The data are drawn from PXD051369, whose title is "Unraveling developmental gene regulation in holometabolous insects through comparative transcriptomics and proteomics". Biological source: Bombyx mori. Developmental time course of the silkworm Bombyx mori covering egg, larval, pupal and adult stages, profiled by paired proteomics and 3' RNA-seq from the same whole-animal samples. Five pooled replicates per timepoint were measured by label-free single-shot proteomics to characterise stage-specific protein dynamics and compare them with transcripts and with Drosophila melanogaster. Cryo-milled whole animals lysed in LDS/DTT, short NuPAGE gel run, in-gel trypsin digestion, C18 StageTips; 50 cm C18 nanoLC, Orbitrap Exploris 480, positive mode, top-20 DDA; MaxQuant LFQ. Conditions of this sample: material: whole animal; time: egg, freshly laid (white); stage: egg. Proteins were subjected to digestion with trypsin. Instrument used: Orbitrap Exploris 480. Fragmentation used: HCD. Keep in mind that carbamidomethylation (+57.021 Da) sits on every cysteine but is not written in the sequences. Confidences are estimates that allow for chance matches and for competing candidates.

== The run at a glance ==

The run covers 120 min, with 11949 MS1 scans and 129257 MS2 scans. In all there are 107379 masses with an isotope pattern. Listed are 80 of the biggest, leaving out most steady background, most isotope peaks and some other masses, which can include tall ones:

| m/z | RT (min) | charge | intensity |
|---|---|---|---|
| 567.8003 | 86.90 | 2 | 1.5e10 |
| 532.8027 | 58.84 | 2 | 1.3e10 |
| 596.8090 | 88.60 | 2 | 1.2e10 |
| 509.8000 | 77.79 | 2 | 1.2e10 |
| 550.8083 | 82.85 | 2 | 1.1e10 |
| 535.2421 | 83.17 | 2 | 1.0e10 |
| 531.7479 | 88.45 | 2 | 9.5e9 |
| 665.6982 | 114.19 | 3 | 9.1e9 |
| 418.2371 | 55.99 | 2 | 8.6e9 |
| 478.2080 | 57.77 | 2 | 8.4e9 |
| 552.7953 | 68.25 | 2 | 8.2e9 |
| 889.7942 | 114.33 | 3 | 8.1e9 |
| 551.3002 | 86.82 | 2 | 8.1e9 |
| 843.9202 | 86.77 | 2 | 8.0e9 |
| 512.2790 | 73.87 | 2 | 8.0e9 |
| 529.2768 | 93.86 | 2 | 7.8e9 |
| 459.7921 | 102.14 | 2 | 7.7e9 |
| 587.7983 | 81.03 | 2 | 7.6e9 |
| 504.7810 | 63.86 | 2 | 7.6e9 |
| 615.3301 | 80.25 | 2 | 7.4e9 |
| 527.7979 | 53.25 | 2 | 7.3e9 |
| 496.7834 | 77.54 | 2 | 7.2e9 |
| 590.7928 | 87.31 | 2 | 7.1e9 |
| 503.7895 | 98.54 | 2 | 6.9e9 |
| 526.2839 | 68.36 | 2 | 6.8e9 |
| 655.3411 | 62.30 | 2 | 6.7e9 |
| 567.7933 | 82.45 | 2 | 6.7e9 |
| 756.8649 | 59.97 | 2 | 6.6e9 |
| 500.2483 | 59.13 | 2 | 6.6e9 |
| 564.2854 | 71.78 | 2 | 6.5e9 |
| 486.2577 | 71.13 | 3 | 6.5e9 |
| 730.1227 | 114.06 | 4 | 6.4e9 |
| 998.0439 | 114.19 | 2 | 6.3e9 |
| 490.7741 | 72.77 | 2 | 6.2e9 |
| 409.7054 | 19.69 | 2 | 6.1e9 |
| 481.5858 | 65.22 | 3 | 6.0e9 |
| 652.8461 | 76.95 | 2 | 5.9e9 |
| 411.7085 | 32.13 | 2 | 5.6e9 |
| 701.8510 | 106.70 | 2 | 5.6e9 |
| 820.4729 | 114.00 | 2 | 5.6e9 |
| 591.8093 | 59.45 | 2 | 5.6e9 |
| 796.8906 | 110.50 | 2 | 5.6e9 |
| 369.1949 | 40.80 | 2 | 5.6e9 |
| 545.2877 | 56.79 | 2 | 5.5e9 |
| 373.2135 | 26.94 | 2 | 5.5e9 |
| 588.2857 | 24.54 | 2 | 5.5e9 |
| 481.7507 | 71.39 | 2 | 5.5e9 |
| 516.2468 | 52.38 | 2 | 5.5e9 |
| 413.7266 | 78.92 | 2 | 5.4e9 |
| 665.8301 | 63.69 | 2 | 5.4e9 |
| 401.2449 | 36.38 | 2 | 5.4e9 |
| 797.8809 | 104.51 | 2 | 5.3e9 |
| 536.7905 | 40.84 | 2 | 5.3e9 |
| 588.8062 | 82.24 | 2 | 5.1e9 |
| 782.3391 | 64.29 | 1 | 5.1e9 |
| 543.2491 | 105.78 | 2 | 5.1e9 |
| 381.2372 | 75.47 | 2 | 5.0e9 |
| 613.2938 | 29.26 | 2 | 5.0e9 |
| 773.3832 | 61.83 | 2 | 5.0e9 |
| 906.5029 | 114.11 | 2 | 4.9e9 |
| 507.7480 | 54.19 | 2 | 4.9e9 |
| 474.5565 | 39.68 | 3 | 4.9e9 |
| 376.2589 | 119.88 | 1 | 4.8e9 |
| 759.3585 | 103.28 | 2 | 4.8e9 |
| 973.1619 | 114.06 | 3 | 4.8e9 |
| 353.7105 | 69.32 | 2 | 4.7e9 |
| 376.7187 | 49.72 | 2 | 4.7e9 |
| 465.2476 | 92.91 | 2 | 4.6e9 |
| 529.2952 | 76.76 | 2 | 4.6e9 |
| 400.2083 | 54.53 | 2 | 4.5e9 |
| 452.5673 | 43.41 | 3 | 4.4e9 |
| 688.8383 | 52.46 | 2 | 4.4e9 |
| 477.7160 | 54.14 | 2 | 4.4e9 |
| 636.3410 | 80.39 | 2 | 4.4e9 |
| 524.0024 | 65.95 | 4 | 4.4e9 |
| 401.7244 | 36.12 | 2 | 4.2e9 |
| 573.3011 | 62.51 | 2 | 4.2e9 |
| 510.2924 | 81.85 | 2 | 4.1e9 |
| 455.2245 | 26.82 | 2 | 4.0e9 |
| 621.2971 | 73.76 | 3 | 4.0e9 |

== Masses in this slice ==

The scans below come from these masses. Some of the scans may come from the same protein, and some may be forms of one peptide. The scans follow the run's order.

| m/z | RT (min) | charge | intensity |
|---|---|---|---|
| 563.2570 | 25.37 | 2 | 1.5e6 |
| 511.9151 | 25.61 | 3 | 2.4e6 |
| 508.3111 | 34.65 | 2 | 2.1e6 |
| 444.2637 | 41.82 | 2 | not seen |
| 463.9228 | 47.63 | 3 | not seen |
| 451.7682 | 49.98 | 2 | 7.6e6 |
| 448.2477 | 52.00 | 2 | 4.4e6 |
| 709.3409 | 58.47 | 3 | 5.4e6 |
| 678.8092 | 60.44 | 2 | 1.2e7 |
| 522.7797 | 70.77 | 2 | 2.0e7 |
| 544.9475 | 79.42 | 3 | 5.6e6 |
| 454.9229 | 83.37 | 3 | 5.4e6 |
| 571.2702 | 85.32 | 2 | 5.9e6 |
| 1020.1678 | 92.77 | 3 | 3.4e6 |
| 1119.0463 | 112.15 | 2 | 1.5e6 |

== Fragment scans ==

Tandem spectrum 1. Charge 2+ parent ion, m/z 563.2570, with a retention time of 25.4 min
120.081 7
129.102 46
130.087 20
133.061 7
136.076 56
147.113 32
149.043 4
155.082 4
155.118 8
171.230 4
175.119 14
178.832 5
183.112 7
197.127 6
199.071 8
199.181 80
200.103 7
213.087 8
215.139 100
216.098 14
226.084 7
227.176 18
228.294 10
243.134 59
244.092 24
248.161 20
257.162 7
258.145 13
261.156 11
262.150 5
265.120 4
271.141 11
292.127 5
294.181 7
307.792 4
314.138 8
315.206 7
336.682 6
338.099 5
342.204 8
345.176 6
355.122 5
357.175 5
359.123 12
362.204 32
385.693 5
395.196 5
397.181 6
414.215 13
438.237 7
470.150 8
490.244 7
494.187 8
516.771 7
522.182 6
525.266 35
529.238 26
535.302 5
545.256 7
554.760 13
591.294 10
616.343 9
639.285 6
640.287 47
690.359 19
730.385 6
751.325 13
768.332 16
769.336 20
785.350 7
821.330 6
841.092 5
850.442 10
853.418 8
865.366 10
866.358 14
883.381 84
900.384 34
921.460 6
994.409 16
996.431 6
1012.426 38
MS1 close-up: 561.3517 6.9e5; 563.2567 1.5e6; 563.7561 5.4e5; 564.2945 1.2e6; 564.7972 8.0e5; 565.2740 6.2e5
What each peak is:
| m/z | ion |
|---|---|
| 147.113 | y1+ +K |
| 248.161 | y2+ +T |
| 362.204 | y3+ +N |
| 525.266 | y4+ +Y |
| 640.287 | y5+ +D |
| 769.336 | y6+ +E |
| 883.381 | y7+ +N |
| 1012.426 | y8+ +E |
| 243.134 | b2+ +IE |
| 357.175 | b3+ +N |
| 129.102 | y1-H2O+ |
| 130.087 | y1-NH3+ |
| 345.176 | y3-NH3+ |
| 751.325 | y6-H2O+ |
| 865.366 | y7-H2O+ |
| 866.358 | y7-NH3+ |
| 994.409 | y8-H2O+ |
| 215.139 | a2+ |
| 216.098 | internal NT |
| 226.084 | internal EN-H2O |
| 244.092 | internal EN |
| 359.123 | internal NED |
| 494.187 | internal DYNT |
| 522.182 | internal NEDY |
| 136.076 | immonium Y |
Match: IENEDYNTK [0.99]

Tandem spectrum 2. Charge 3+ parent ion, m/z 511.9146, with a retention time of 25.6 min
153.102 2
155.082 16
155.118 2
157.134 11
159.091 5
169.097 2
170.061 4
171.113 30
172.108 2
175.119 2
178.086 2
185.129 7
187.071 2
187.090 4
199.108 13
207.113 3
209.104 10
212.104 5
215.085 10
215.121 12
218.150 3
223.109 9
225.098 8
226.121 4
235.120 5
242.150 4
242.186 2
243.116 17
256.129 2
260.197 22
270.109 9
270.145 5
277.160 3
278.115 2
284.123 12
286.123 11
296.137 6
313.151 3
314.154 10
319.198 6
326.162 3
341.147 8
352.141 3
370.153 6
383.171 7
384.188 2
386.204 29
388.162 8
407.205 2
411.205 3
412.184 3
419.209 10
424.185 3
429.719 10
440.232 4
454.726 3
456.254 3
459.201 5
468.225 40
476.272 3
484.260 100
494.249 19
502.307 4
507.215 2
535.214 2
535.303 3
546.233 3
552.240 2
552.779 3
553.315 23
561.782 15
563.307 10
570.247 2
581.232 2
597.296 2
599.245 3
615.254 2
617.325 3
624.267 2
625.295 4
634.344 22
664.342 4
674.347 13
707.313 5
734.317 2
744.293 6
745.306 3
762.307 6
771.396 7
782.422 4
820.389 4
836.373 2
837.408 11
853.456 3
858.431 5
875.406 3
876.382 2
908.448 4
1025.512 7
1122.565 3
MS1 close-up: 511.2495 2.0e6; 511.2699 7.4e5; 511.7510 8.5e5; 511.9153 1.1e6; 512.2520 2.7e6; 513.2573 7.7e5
What each peak is:
| m/z | ion |
|---|---|
| 218.150 | y2+ +AK |
| 319.198 | y3+ +T |
| 456.254 | y4+ +H |
| 553.315 | y5+ +P |
| 277.160 | y5++ |
| 782.422 | y7+ +TQ |
| 853.456 | y8+ +A |
| 1025.512 | y10+ +GD |
| 1122.565 | y11+ +P |
| 561.782 | y11++ |
| 226.121 | b3+ +AGP |
| 412.184 | b5+ +GE |
| 535.303 | y5-H2O+ |
| 664.342 | y6-NH3+ |
| 552.779 | y11-H2O++ |
| 734.317 | b9-H2O+ |
| 384.188 | a5+ |
Match: AGPGEPGDATQPHTAK [0.90]

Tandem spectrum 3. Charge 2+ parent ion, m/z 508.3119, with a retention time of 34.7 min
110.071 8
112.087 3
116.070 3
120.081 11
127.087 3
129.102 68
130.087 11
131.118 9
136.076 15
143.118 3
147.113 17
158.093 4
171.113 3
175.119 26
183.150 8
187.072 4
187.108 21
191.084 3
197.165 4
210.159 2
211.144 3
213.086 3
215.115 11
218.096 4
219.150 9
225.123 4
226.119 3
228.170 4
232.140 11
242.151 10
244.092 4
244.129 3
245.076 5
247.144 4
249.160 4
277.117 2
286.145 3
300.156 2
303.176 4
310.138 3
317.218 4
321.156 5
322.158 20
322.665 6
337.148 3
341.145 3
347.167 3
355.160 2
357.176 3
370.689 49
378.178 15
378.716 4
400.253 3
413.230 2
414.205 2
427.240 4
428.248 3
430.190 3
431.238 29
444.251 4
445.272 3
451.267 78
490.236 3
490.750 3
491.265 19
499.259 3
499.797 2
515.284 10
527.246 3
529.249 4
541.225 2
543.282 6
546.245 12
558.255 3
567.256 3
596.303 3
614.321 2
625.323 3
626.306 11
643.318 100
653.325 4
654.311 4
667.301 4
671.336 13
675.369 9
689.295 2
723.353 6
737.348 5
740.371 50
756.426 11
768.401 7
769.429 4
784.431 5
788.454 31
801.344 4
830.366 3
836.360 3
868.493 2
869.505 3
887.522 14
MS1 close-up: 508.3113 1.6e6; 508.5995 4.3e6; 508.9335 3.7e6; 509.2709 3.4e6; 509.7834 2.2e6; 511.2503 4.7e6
What each peak is:
| m/z | ion |
|---|---|
| 147.113 | y1+ +K |
| 317.218 | y3+ +GI |
| 445.272 | y5+ +GA |
| 675.369 | y7+ +ET |
| 788.454 | y8+ +L |
| 887.522 | y9+ +V |
| 228.170 | b2+ +KV |
| 756.426 | b8+ |
| 378.716 | b8++ |
| 869.505 | b9+ +I |
| 129.102 | y1-H2O+ |
| 130.087 | y1-NH3+ |
| 428.248 | y5-NH3+ |
| 210.159 | b2-H2O+ |
| 211.144 | b2-NH3+ |
| 499.797 | precursor-NH3++ |
Match: KVLETGAGIK [0.90]

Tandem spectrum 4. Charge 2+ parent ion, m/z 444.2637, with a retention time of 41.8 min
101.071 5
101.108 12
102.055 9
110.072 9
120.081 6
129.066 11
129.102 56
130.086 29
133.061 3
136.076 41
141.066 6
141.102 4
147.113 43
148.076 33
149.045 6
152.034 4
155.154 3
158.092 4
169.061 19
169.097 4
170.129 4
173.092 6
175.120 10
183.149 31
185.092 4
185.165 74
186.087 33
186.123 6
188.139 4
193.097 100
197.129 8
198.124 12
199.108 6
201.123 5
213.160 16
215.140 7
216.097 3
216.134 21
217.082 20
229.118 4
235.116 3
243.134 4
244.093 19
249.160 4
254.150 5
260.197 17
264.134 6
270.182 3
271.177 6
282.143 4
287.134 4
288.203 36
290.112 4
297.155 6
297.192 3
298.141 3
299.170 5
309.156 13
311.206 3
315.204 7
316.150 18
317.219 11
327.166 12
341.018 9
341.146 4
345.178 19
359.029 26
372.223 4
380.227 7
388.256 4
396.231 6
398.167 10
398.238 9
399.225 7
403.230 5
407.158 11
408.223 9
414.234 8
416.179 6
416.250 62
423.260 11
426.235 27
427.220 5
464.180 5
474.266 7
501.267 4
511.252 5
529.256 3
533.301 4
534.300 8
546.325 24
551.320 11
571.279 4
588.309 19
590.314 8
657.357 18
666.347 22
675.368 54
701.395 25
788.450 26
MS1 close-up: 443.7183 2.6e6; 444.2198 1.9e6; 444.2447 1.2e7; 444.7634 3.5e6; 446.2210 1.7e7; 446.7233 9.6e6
Relative to scan 3, the neutral mass is about 128.10 Da lighter. The peaks in common include that scan's y1+, y3+, y7+ and y8+.
What each peak is:
| m/z | ion |
|---|---|
| 147.113 | y1+ +K |
| 260.197 | y2+ +I |
| 317.219 | y3+ +G |
| 388.256 | y4+ +A |
| 546.325 | y6+ +TG |
| 675.368 | y7+ +E |
| 788.450 | y8+ +L |
| 213.160 | b2+ +VL |
| 129.102 | y1-H2O+ |
| 130.086 | y1-NH3+ |
| 657.357 | y7-H2O+ |
| 185.165 | a2+ |
| 186.087 | internal GAG |
| 287.134 | internal TGAG |
| 299.170 | internal GAGI |
| 101.108 | immonium K |
| 102.055 | immonium E |
Match: VLETGAGIK [0.98]

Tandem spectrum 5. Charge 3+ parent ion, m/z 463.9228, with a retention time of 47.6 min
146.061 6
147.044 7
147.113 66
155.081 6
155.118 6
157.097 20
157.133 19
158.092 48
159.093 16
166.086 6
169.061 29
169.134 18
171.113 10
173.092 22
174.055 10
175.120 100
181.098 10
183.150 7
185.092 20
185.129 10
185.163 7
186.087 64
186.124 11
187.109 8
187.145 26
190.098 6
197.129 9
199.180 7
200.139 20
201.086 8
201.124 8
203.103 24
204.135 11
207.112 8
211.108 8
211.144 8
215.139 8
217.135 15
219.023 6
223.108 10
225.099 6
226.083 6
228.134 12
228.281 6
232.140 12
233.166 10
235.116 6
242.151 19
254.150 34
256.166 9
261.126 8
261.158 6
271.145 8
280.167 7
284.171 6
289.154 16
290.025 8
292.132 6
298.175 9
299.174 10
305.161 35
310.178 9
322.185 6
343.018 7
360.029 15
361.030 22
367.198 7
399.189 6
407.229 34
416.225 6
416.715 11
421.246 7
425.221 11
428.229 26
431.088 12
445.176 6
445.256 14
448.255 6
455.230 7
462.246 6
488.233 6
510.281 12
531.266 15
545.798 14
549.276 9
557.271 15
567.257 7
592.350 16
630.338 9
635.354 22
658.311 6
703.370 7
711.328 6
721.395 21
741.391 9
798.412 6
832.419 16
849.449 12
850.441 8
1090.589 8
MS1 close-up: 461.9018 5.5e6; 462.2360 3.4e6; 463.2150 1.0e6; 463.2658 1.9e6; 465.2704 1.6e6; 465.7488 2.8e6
What each peak is:
| m/z | ion |
|---|---|
| 147.113 | y1+ +K |
| 310.178 | y2+ +Y |
| 407.229 | y3+ +P |
| 592.350 | y5+ +GK |
| 721.395 | y6+ +E |
| 849.449 | y7+ +Q |
| 425.221 | y7++ |
| 510.281 | y9++ +GL |
| 1090.589 | y10+ +A |
| 545.798 | y10++ |
| 186.087 | b2+ +AN |
| 299.174 | b3+ +I |
| 703.370 | y6-H2O+ |
| 832.419 | y7-NH3+ |
| 416.225 | y7-H2O++ |
| 416.715 | y7-NH3++ |
| 169.061 | b2-NH3+ |
| 158.092 | a2+ |
| 242.151 | internal IAG |
Match: ANIAGLQEGKPYK with an M+1 precursor [0.99]

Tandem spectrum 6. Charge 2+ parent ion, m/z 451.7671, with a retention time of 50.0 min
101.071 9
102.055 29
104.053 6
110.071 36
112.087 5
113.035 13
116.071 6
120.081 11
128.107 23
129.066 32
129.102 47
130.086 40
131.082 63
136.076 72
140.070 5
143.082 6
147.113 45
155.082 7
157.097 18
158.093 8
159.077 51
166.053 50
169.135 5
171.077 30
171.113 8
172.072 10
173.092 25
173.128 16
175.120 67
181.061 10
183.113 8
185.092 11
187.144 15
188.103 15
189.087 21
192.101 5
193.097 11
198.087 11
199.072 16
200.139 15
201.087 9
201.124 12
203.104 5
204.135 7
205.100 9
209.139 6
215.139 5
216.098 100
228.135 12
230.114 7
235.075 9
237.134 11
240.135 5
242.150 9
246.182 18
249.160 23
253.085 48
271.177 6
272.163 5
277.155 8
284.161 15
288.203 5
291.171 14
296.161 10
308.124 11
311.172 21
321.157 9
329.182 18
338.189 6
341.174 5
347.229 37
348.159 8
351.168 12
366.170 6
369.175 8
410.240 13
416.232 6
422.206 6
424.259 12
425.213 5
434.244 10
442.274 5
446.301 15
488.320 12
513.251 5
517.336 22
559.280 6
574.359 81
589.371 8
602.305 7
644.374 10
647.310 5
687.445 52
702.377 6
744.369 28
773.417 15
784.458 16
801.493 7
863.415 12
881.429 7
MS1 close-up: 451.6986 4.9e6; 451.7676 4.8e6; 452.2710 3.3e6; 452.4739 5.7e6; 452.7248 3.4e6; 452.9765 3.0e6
What each peak is:
| m/z | ion |
|---|---|
| 147.113 | y1+ +K |
| 246.182 | y2+ +V |
| 347.229 | y3+ +T |
| 446.301 | y4+ +V |
| 517.336 | y5+ +A |
| 574.359 | y6+ +G |
| 687.445 | y7+ +L |
| 801.493 | y8+ +N |
| 216.098 | b2+ +TN |
| 329.182 | b3+ +L |
| 129.102 | y1-H2O+ |
| 130.086 | y1-NH3+ |
| 215.139 | y4-NH3++ |
| 784.458 | y8-NH3+ |
| 198.087 | b2-H2O+ |
| 199.072 | b2-NH3+ |
| 311.172 | b3-H2O+ |
| 369.175 | b4-NH3+ |
| 188.103 | a2+ |
| 228.135 | internal GAV |
| 242.150 | internal LGA |
| 272.163 | internal AVT |
Match: TNLGAVTVK [0.99]

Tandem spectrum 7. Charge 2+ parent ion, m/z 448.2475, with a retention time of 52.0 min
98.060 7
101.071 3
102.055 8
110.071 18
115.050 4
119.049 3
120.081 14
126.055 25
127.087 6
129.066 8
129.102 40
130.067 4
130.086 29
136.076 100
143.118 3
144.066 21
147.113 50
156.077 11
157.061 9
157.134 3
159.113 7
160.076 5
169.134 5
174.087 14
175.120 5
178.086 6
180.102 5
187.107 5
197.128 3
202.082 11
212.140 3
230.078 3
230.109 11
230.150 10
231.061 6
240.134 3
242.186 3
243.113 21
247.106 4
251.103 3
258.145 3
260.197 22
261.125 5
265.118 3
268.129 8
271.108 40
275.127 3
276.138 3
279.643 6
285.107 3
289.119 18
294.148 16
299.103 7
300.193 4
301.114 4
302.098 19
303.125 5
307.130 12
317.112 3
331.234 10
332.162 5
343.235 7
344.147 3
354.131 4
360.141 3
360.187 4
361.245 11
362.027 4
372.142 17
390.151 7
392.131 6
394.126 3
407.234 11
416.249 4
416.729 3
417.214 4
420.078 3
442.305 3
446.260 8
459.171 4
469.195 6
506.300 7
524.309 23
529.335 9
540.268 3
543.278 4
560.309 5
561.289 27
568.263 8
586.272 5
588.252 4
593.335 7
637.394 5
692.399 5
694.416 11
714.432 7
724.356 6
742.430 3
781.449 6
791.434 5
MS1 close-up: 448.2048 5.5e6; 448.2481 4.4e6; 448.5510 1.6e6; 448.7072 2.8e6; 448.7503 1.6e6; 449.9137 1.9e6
What each peak is:
| m/z | ion |
|---|---|
| 147.113 | y1+ +K |
| 260.197 | y2+ +L |
| 361.245 | y3+ +T |
| 524.309 | y4+ +Y |
| 637.394 | y5+ +I |
| 694.416 | y6+ +G |
| 781.449 | y7+ +S |
| 202.082 | b2+ +NS |
| 129.102 | y1-H2O+ |
| 130.086 | y1-NH3+ |
| 242.186 | y2-H2O+ |
| 343.235 | y3-H2O+ |
| 506.300 | y4-H2O+ |
| 174.087 | a2+ |
| 240.134 | internal SGI-H2O |
| 258.145 | internal SGI |
| 136.076 | immonium Y |
Match: NSGIYTLK [0.99]

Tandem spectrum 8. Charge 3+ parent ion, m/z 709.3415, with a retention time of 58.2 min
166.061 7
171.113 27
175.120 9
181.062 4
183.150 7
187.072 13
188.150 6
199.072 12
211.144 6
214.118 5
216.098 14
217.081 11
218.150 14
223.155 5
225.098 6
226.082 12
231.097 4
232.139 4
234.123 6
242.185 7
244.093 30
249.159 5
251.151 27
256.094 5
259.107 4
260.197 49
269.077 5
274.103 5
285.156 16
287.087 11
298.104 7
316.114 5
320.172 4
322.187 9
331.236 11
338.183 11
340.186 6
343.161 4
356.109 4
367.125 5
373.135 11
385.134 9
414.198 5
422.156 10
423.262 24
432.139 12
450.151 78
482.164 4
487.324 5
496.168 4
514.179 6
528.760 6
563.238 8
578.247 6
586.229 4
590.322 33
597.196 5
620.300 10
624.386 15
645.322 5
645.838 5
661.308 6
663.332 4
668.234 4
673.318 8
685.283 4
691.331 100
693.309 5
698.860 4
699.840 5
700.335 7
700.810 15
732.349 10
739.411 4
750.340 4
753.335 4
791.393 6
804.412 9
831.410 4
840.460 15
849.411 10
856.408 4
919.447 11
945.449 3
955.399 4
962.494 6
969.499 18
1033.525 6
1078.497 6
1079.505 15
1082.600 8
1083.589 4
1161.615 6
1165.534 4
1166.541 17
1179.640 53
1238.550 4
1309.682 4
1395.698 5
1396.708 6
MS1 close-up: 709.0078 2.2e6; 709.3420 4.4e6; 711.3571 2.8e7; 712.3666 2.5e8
What each peak is:
| m/z | ion |
|---|---|
| 218.150 | y2+ +AK |
| 331.236 | y3+ +L |
| 487.324 | y5+ +GV |
| 624.386 | y6+ +H |
| 739.411 | y7+ +D |
| 840.460 | y8+ +T |
| 969.499 | y9+ +E |
| 1082.600 | y10+ +L |
| 1179.640 | y11+ +P |
| 590.322 | y11++ |
| 1395.698 | y13+ +SE |
| 791.393 | y15++ +GE |
| 171.113 | b2+ +AV |
| 285.156 | b3+ +N |
| 414.198 | b4+ +E |
| 1161.615 | y11-H2O+ |
| 645.838 | y12-H2O++ |
| 256.094 | internal GES-H2O |
| 274.103 | internal GES |
| 298.104 | internal EEG-H2O |
| 316.114 | internal EEG |
| 340.186 | internal EPL |
| 343.161 | internal VNE |
| 373.135 | internal NEE |
| 1396.708 | y13+ isotope |
Match: AVNEEGESEPLETDHGVLAK with an M+2 precursor [0.99]

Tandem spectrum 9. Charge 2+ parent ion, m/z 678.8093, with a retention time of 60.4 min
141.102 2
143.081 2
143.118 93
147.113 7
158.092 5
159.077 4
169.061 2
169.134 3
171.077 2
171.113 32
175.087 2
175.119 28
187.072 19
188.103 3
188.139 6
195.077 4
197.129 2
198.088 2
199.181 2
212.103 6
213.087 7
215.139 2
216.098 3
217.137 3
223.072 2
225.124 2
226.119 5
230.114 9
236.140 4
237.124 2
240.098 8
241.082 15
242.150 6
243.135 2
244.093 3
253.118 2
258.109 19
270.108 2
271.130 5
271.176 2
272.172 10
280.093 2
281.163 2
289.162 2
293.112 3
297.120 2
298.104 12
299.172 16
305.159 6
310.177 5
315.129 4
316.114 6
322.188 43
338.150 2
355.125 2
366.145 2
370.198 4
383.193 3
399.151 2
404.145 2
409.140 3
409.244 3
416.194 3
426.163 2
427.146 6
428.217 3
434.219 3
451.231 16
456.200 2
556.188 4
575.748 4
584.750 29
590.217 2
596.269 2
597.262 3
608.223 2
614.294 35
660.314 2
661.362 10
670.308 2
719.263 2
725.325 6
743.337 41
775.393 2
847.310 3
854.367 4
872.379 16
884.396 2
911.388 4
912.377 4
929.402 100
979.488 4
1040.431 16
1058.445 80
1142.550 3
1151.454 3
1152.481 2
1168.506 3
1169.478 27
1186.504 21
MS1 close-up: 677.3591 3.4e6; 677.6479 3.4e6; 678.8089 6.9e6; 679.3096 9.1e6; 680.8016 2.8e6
What each peak is:
| m/z | ion |
|---|---|
| 175.119 | y1+ +R |
| 322.188 | y2+ +F |
| 451.231 | y3+ +E |
| 614.294 | y4+ +Y |
| 743.337 | y5+ +E |
| 872.379 | y6+ +E |
| 929.402 | y7+ +G |
| 1058.445 | y8+ +E |
| 1186.504 | y9+ +Q |
| 171.113 | b2+ +GL |
| 299.172 | b3+ +Q |
| 428.217 | b4+ +E |
| 158.092 | y1-NH3+ |
| 305.159 | y2-NH3+ |
| 725.325 | y5-H2O+ |
| 854.367 | y6-H2O+ |
| 911.388 | y7-H2O+ |
| 912.377 | y7-NH3+ |
| 456.200 | y7-H2O++ |
| 1040.431 | y8-H2O+ |
| 1169.478 | y9-NH3+ |
| 584.750 | y9-H2O++ |
| 281.163 | b3-H2O+ |
| 596.269 | b6-H2O+ |
| 143.118 | a2+ |
| 271.176 | a3+ |
| 159.077 | internal EG-CO |
| 169.061 | internal EG-H2O |
| 187.072 | internal EG |
| 230.114 | internal QE-CO |
| 240.098 | internal QE-H2O |
| 242.150 | internal LQ |
| 258.109 | internal QE |
| 293.112 | internal EY |
| 297.120 | internal QEG-H2O |
| 298.104 | internal EGE-H2O |
| 315.129 | internal QEG |
| 316.114 | internal EGE |
Match: GLQEGEEYEFR [0.99]

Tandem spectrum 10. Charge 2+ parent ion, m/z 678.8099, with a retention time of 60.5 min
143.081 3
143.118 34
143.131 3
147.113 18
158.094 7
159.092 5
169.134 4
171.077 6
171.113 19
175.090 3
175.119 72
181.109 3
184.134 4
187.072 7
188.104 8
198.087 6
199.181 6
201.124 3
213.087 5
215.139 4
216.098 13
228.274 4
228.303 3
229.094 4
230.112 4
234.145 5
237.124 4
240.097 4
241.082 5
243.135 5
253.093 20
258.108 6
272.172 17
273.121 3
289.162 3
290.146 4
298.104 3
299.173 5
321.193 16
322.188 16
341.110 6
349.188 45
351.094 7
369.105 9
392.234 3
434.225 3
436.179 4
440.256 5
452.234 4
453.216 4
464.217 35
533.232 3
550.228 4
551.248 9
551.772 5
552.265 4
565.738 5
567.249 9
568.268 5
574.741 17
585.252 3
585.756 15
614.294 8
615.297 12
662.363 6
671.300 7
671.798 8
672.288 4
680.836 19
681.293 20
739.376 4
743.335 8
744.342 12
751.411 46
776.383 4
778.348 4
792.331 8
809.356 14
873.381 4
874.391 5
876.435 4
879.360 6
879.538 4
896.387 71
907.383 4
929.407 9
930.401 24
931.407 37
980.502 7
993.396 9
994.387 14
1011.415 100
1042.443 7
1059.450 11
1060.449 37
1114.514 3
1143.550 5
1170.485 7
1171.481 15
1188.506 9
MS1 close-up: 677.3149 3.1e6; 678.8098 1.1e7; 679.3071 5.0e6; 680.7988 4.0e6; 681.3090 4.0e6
The same precursor as scan 9 and at about the same time. Recurring here: that scan's b2+, b3+, y1+, y2+, y4+ and y7+.
What each peak is:
| m/z | ion |
|---|---|
| 175.119 | y1+ +R |
| 322.188 | y2+ +F |
| 614.294 | y4+ +YE |
| 929.407 | y7+ +GEE |
| 171.113 | b2+ +GL |
| 299.173 | b3+ +Q |
| 158.094 | y1-NH3+ |
| 143.118 | a2+ |
Match: GLQEGEEYEFR [0.95]

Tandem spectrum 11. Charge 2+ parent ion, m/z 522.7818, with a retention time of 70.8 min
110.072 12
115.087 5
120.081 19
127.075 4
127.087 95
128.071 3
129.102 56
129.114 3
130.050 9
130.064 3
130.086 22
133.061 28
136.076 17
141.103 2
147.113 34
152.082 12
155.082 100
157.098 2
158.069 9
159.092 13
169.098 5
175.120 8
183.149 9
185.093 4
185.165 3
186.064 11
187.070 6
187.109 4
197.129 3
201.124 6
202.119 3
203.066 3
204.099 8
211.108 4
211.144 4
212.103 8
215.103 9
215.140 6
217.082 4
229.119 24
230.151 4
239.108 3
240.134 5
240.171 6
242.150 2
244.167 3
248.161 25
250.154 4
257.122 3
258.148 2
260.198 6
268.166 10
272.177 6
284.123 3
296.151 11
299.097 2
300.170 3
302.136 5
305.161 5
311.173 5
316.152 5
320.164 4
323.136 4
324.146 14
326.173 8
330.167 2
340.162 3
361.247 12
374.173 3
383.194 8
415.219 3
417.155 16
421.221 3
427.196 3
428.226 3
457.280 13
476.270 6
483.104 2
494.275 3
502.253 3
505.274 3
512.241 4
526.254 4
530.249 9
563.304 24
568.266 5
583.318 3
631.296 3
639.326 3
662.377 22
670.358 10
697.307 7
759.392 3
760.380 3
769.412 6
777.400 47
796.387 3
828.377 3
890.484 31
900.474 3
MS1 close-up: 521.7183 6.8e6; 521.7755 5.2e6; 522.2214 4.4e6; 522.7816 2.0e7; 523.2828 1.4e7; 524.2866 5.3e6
What each peak is:
| m/z | ion |
|---|---|
| 147.113 | y1+ +K |
| 248.161 | y2+ +T |
| 361.247 | y3+ +I |
| 476.270 | y4+ +D |
| 563.304 | y5+ +S |
| 662.377 | y6+ +V |
| 777.400 | y7+ +D |
| 890.484 | y8+ +L |
| 494.275 | y9++ +P |
| 155.082 | b2+ +GP |
| 268.166 | b3+ +L |
| 383.194 | b4+ +D |
| 129.102 | y1-H2O+ |
| 130.086 | y1-NH3+ |
| 230.151 | y2-H2O+ |
| 759.392 | y7-H2O+ |
| 760.380 | y7-NH3+ |
| 250.154 | b3-H2O+ |
| 127.087 | a2+ |
| 240.171 | a3+ |
| 169.098 | internal VS-H2O |
| 183.149 | internal PL-CO |
| 187.109 | internal VS |
| 197.129 | internal IT-H2O |
| 201.124 | internal LD-CO |
| 203.066 | internal SD |
| 211.144 | internal PL |
| 215.103 | internal DV |
| 215.140 | internal IT |
| 229.119 | internal LD |
| 284.123 | internal DVS-H2O |
| 302.136 | internal DVS |
| 316.152 | internal SDI |
| 326.173 | internal PLD |
| 330.167 | internal DIT |
| 415.219 | internal LDVS |
Match: GPLDVSDITK [0.99]

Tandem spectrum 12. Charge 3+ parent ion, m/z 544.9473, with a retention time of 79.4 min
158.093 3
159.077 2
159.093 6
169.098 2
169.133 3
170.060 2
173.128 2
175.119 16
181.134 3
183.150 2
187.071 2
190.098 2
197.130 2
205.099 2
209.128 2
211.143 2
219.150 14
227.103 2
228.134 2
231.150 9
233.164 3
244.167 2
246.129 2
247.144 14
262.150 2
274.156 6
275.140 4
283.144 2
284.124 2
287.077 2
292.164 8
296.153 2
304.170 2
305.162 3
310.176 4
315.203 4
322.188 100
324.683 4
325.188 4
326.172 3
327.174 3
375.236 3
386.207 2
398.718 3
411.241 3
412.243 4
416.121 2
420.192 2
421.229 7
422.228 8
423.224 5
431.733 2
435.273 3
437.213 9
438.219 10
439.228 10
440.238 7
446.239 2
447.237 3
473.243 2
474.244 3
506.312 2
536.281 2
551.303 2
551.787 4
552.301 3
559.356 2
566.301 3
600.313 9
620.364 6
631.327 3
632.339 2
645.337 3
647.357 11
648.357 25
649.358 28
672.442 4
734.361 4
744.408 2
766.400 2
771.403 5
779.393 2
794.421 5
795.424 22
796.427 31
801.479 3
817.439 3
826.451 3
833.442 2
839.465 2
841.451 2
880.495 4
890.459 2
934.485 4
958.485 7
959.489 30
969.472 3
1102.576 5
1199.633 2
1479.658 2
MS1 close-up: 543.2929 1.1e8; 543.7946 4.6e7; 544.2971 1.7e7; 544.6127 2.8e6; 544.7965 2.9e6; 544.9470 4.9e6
What each peak is:
| m/z | ion |
|---|---|
| 310.176 | y2+ +YK |
| 447.237 | y3+ +H |
| 734.361 | y5+ +TW |
| 833.442 | y6+ +V |
| 934.485 | y7+ +T |
| 1102.576 | y9+ +PA |
| 551.787 | y9++ |
| 1199.633 | y10+ +P |
| 600.313 | y10++ |
| 247.144 | b2+ +VF |
| 304.170 | b3+ +G |
| 292.164 | y2-H2O+ |
| 219.150 | a2+ |
| 159.093 | immonium W |
Match: VFGEPPATVTWHYK with an M+1 precursor [0.90]

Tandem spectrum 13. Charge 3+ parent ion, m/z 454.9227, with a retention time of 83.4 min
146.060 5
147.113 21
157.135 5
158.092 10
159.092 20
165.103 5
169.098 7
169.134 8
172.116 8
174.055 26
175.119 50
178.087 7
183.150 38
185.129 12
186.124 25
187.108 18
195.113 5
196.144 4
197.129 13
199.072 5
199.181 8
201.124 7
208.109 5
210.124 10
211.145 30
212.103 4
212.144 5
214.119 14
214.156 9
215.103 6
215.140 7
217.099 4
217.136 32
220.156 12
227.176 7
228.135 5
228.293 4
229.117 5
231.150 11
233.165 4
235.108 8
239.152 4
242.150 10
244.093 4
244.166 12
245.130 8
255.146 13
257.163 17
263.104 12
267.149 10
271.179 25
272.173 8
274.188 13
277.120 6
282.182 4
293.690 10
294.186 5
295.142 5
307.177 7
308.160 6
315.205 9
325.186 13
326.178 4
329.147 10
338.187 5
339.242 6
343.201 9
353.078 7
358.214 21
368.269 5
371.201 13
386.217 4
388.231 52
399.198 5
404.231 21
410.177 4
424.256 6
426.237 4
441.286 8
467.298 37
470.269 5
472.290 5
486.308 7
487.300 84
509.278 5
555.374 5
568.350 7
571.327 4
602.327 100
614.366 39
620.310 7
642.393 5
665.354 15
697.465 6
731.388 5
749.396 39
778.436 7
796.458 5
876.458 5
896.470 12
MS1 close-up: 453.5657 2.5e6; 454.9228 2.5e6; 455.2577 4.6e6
What each peak is:
| m/z | ion |
|---|---|
| 175.119 | y1+ +R |
| 274.188 | y2+ +V |
| 388.231 | y3+ +N |
| 487.300 | y4+ +V |
| 602.327 | y5+ +D |
| 749.396 | y6+ +F |
| 896.470 | y7+ +F |
| 257.163 | b3+ +AGK |
| 467.298 | b5+ +PI |
| 614.366 | b6+ +F |
| 876.458 | b8+ +FD |
| 158.092 | y1-NH3+ |
| 371.201 | y3-NH3+ |
| 470.269 | y4-NH3+ |
| 731.388 | y6-H2O+ |
| 239.152 | b3-H2O+ |
| 169.098 | b4-NH3++ |
| 329.147 | internal DVN |
| 339.242 | internal KPI |
| 358.214 | internal PIF |
| 486.308 | internal KPIF |
| 620.310 | internal PIFFD |
Match: AGKPIFFDVNVR [0.99]

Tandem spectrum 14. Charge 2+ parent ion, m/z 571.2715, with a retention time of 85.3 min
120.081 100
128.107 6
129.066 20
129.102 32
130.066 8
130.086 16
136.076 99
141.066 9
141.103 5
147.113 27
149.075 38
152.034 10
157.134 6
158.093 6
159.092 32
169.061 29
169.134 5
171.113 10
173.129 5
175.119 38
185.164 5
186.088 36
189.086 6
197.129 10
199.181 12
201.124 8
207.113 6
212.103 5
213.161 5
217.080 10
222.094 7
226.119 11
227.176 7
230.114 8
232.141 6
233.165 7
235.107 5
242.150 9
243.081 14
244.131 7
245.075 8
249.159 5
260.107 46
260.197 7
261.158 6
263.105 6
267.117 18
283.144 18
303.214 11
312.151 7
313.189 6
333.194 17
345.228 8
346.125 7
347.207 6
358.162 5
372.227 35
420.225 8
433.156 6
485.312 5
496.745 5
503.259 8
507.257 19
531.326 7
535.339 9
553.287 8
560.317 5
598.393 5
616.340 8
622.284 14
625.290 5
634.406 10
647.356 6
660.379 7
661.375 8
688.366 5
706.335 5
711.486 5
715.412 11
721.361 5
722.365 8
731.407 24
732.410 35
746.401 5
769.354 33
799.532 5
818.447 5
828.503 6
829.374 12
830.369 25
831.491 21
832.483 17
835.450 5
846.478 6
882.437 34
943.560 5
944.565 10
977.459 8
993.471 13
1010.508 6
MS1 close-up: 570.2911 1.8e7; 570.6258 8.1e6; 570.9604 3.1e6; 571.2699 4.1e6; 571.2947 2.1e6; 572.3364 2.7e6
What each peak is:
| m/z | ion |
|---|---|
| 147.113 | y1+ +K |
| 333.194 | y2+ +W |
| 420.225 | y3+ +S |
| 507.257 | y4+ +S |
| 622.284 | y5+ +D |
| 769.354 | y6+ +F |
| 882.437 | y7+ +I |
| 260.107 | b2+ +MQ |
| 129.102 | y1-H2O+ |
| 130.086 | y1-NH3+ |
| 993.471 | y8-NH3+ |
| 496.745 | y8-H2O++ |
| 243.081 | b2-NH3+ |
| 120.081 | immonium F |
| 159.092 | immonium W |
Match: MQIFDSSWK [0.99]
Looks chimeric with: GQFSTDELVAEVEKR (3+), giving y1+ 175.119, b2+ 186.088, y2+ 303.214, y4+ 531.326, y6+ 731.407, y8+ 943.560, b9+ 977.459

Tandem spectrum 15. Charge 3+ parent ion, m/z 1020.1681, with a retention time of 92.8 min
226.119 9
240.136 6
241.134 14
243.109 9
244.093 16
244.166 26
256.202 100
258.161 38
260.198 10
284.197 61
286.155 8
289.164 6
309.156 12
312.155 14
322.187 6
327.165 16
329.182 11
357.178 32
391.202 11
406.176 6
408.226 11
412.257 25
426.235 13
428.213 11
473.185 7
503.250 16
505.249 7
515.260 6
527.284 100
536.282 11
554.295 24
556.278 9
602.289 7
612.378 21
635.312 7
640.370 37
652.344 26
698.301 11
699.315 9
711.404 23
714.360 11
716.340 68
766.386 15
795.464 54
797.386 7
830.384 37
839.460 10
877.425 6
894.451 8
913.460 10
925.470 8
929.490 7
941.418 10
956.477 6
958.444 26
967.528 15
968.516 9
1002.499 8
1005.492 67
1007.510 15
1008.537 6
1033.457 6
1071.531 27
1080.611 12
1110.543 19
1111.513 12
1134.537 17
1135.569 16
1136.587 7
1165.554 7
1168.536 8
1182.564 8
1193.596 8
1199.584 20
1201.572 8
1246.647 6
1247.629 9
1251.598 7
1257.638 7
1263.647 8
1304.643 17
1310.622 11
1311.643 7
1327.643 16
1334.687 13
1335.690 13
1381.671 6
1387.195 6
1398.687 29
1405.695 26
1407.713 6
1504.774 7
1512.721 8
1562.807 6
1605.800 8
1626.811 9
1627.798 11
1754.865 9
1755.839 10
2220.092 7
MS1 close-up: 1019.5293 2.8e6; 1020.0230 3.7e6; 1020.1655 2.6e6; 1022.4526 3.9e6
What each peak is:
| m/z | ion |
|---|---|
| 322.187 | y2+ +FR |
| 714.360 | y5+ +TYQ |
| 1005.492 | y8+ +PGH |
| 503.250 | y8++ |
| 1134.537 | y9+ +E |
| 1247.629 | y10+ +L |
| 1304.643 | y11+ +G |
| 1405.695 | y12+ +T |
| 1504.774 | y13+ +V |
| 1605.800 | y14+ +T |
| 2220.092 | y20+ |
| 1110.543 | y20++ |
| 1387.195 | y26++ |
| 286.155 | b2+ +WV |
| 1754.865 | b17+ |
| 894.451 | y16-H2O++ |
| 1165.554 | y21-H2O++ |
| 258.161 | a2+ |
Match: WVPAGTVQPDTTEATVTGLEPGHTYQFR [0.90]

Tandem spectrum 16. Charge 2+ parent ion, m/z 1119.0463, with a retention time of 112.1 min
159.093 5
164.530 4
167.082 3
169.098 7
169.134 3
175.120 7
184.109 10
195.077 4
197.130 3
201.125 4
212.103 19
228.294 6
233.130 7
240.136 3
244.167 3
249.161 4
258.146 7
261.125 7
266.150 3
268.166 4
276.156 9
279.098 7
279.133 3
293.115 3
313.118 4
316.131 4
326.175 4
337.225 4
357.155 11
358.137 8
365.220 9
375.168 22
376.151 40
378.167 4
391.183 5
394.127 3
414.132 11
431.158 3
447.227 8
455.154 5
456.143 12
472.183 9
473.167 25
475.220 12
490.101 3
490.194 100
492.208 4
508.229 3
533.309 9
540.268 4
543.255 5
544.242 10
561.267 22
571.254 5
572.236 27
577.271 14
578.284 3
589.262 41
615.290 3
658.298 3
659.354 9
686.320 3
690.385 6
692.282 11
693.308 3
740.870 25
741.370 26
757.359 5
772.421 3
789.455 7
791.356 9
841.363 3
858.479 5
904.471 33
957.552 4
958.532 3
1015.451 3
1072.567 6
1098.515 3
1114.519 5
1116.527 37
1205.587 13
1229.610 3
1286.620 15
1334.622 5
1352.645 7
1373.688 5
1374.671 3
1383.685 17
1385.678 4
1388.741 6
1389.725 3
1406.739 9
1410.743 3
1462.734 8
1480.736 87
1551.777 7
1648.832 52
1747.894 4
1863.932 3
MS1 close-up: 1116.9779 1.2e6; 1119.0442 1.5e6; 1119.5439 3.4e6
What each peak is:
| m/z | ion |
|---|---|
| 276.156 | y2+ +EK |
| 391.183 | y3+ +D |
| 577.271 | y4+ +W |
| 692.282 | y5+ +D |
| 791.356 | y6+ +V |
| 1116.527 | y9+ +PDI |
| 1229.610 | y10+ +L |
| 1286.620 | y11+ +G |
| 1383.685 | y12+ +P |
| 1480.736 | y13+ +P |
| 740.870 | y13++ |
| 1551.777 | y14+ +A |
| 1648.832 | y15+ +P |
| 1747.894 | y16+ +V |
| 212.103 | b2+ +NP |
| 375.168 | b3+ +Y |
| 490.194 | b4+ +D |
| 589.262 | b5+ +V |
| 686.320 | b6+ +P |
| 757.359 | b7+ +A |
| 258.146 | y2-H2O+ |
| 1098.515 | y9-H2O+ |
| 1462.734 | y13-H2O+ |
| 195.077 | b2-NH3+ |
| 357.155 | b3-H2O+ |
| 358.137 | b3-NH3+ |
| 472.183 | b4-H2O+ |
| 473.167 | b4-NH3+ |
| 571.254 | b5-H2O+ |
| 572.236 | b5-NH3+ |
| 184.109 | a2+ |
| 561.267 | a5+ |
| 169.098 | internal PA |
| 169.134 | internal VP-CO |
| 197.130 | internal VP |
| 233.130 | internal PY-CO |
| 261.125 | internal PY |
| 266.150 | internal PAP |
| 268.166 | internal VPA |
| 279.098 | internal YD |
| 365.220 | internal VPAP |
| 376.151 | internal PYD |
| 378.167 | internal YDV |
| 431.158 | internal WDE |
| 475.220 | internal PYDV |
| 533.309 | internal PAPPGL |
| 540.268 | internal PDIVD |
| 159.093 | immonium W |
| 741.370 | y13++ isotope |
Match: NPYDVPAPPGLPDIVDWDEK [0.99]

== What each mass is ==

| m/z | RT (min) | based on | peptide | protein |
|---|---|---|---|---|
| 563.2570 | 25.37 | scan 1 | IENEDYNTK | Hemolin (A0A8R2M820) |
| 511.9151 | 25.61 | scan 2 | AGPGEPGDATQPHTAK | Hemolin (A0A8R2M820) |
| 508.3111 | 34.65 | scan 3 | KVLETGAGIK | Hemolin (A0A8R2M820) |
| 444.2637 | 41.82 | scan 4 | VLETGAGIK | Hemolin (A0A8R2M820) |
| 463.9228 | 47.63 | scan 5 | ANIAGLQEGKPYK with an M+1 precursor | Hemolin (A0A8R2M820) |
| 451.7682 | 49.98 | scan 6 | TNLGAVTVK | Hemolin (A0A8R2M820) |
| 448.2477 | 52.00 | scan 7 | NSGIYTLK | Hemolin (A0A8R2M820) |
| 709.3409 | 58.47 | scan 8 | AVNEEGESEPLETDHGVLAK with an M+2 precursor | Hemolin (A0A8R2M820) |
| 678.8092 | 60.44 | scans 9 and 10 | GLQEGEEYEFR | Hemolin (A0A8R2M820) |
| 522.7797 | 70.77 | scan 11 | GPLDVSDITK | Hemolin (A0A8R2M820) |
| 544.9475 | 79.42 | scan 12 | VFGEPPATVTWHYK with an M+1 precursor | Hemolin (A0A8R2M820) |
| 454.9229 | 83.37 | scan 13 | AGKPIFFDVNVR | Hemolin (A0A8R2M820) |
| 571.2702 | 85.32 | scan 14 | MQIFDSSWK | Hemolin (A0A8R2M820) |
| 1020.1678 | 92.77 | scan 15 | WVPAGTVQPDTTEATVTGLEPGHTYQFR | Hemolin (A0A8R2M820) |
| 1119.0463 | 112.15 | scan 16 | NPYDVPAPPGLPDIVDWDEK | Hemolin (A0A8R2M820) |

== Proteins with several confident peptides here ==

- Scans 1, 2, 3, 4, 5, 6, 7, 8, 9, 10, 11, 12, 13, 14, 15 and 16: 15 peptides of Hemolin (A0A8R2M820). These scans cover residues 3880-3891, 4022-4032, 4139-4154, 4199-4234, 4301-4328, 4331-4370, 4462-4470, 4481-4494, 4556-4565 and 4609-4621 of its 9878 residues.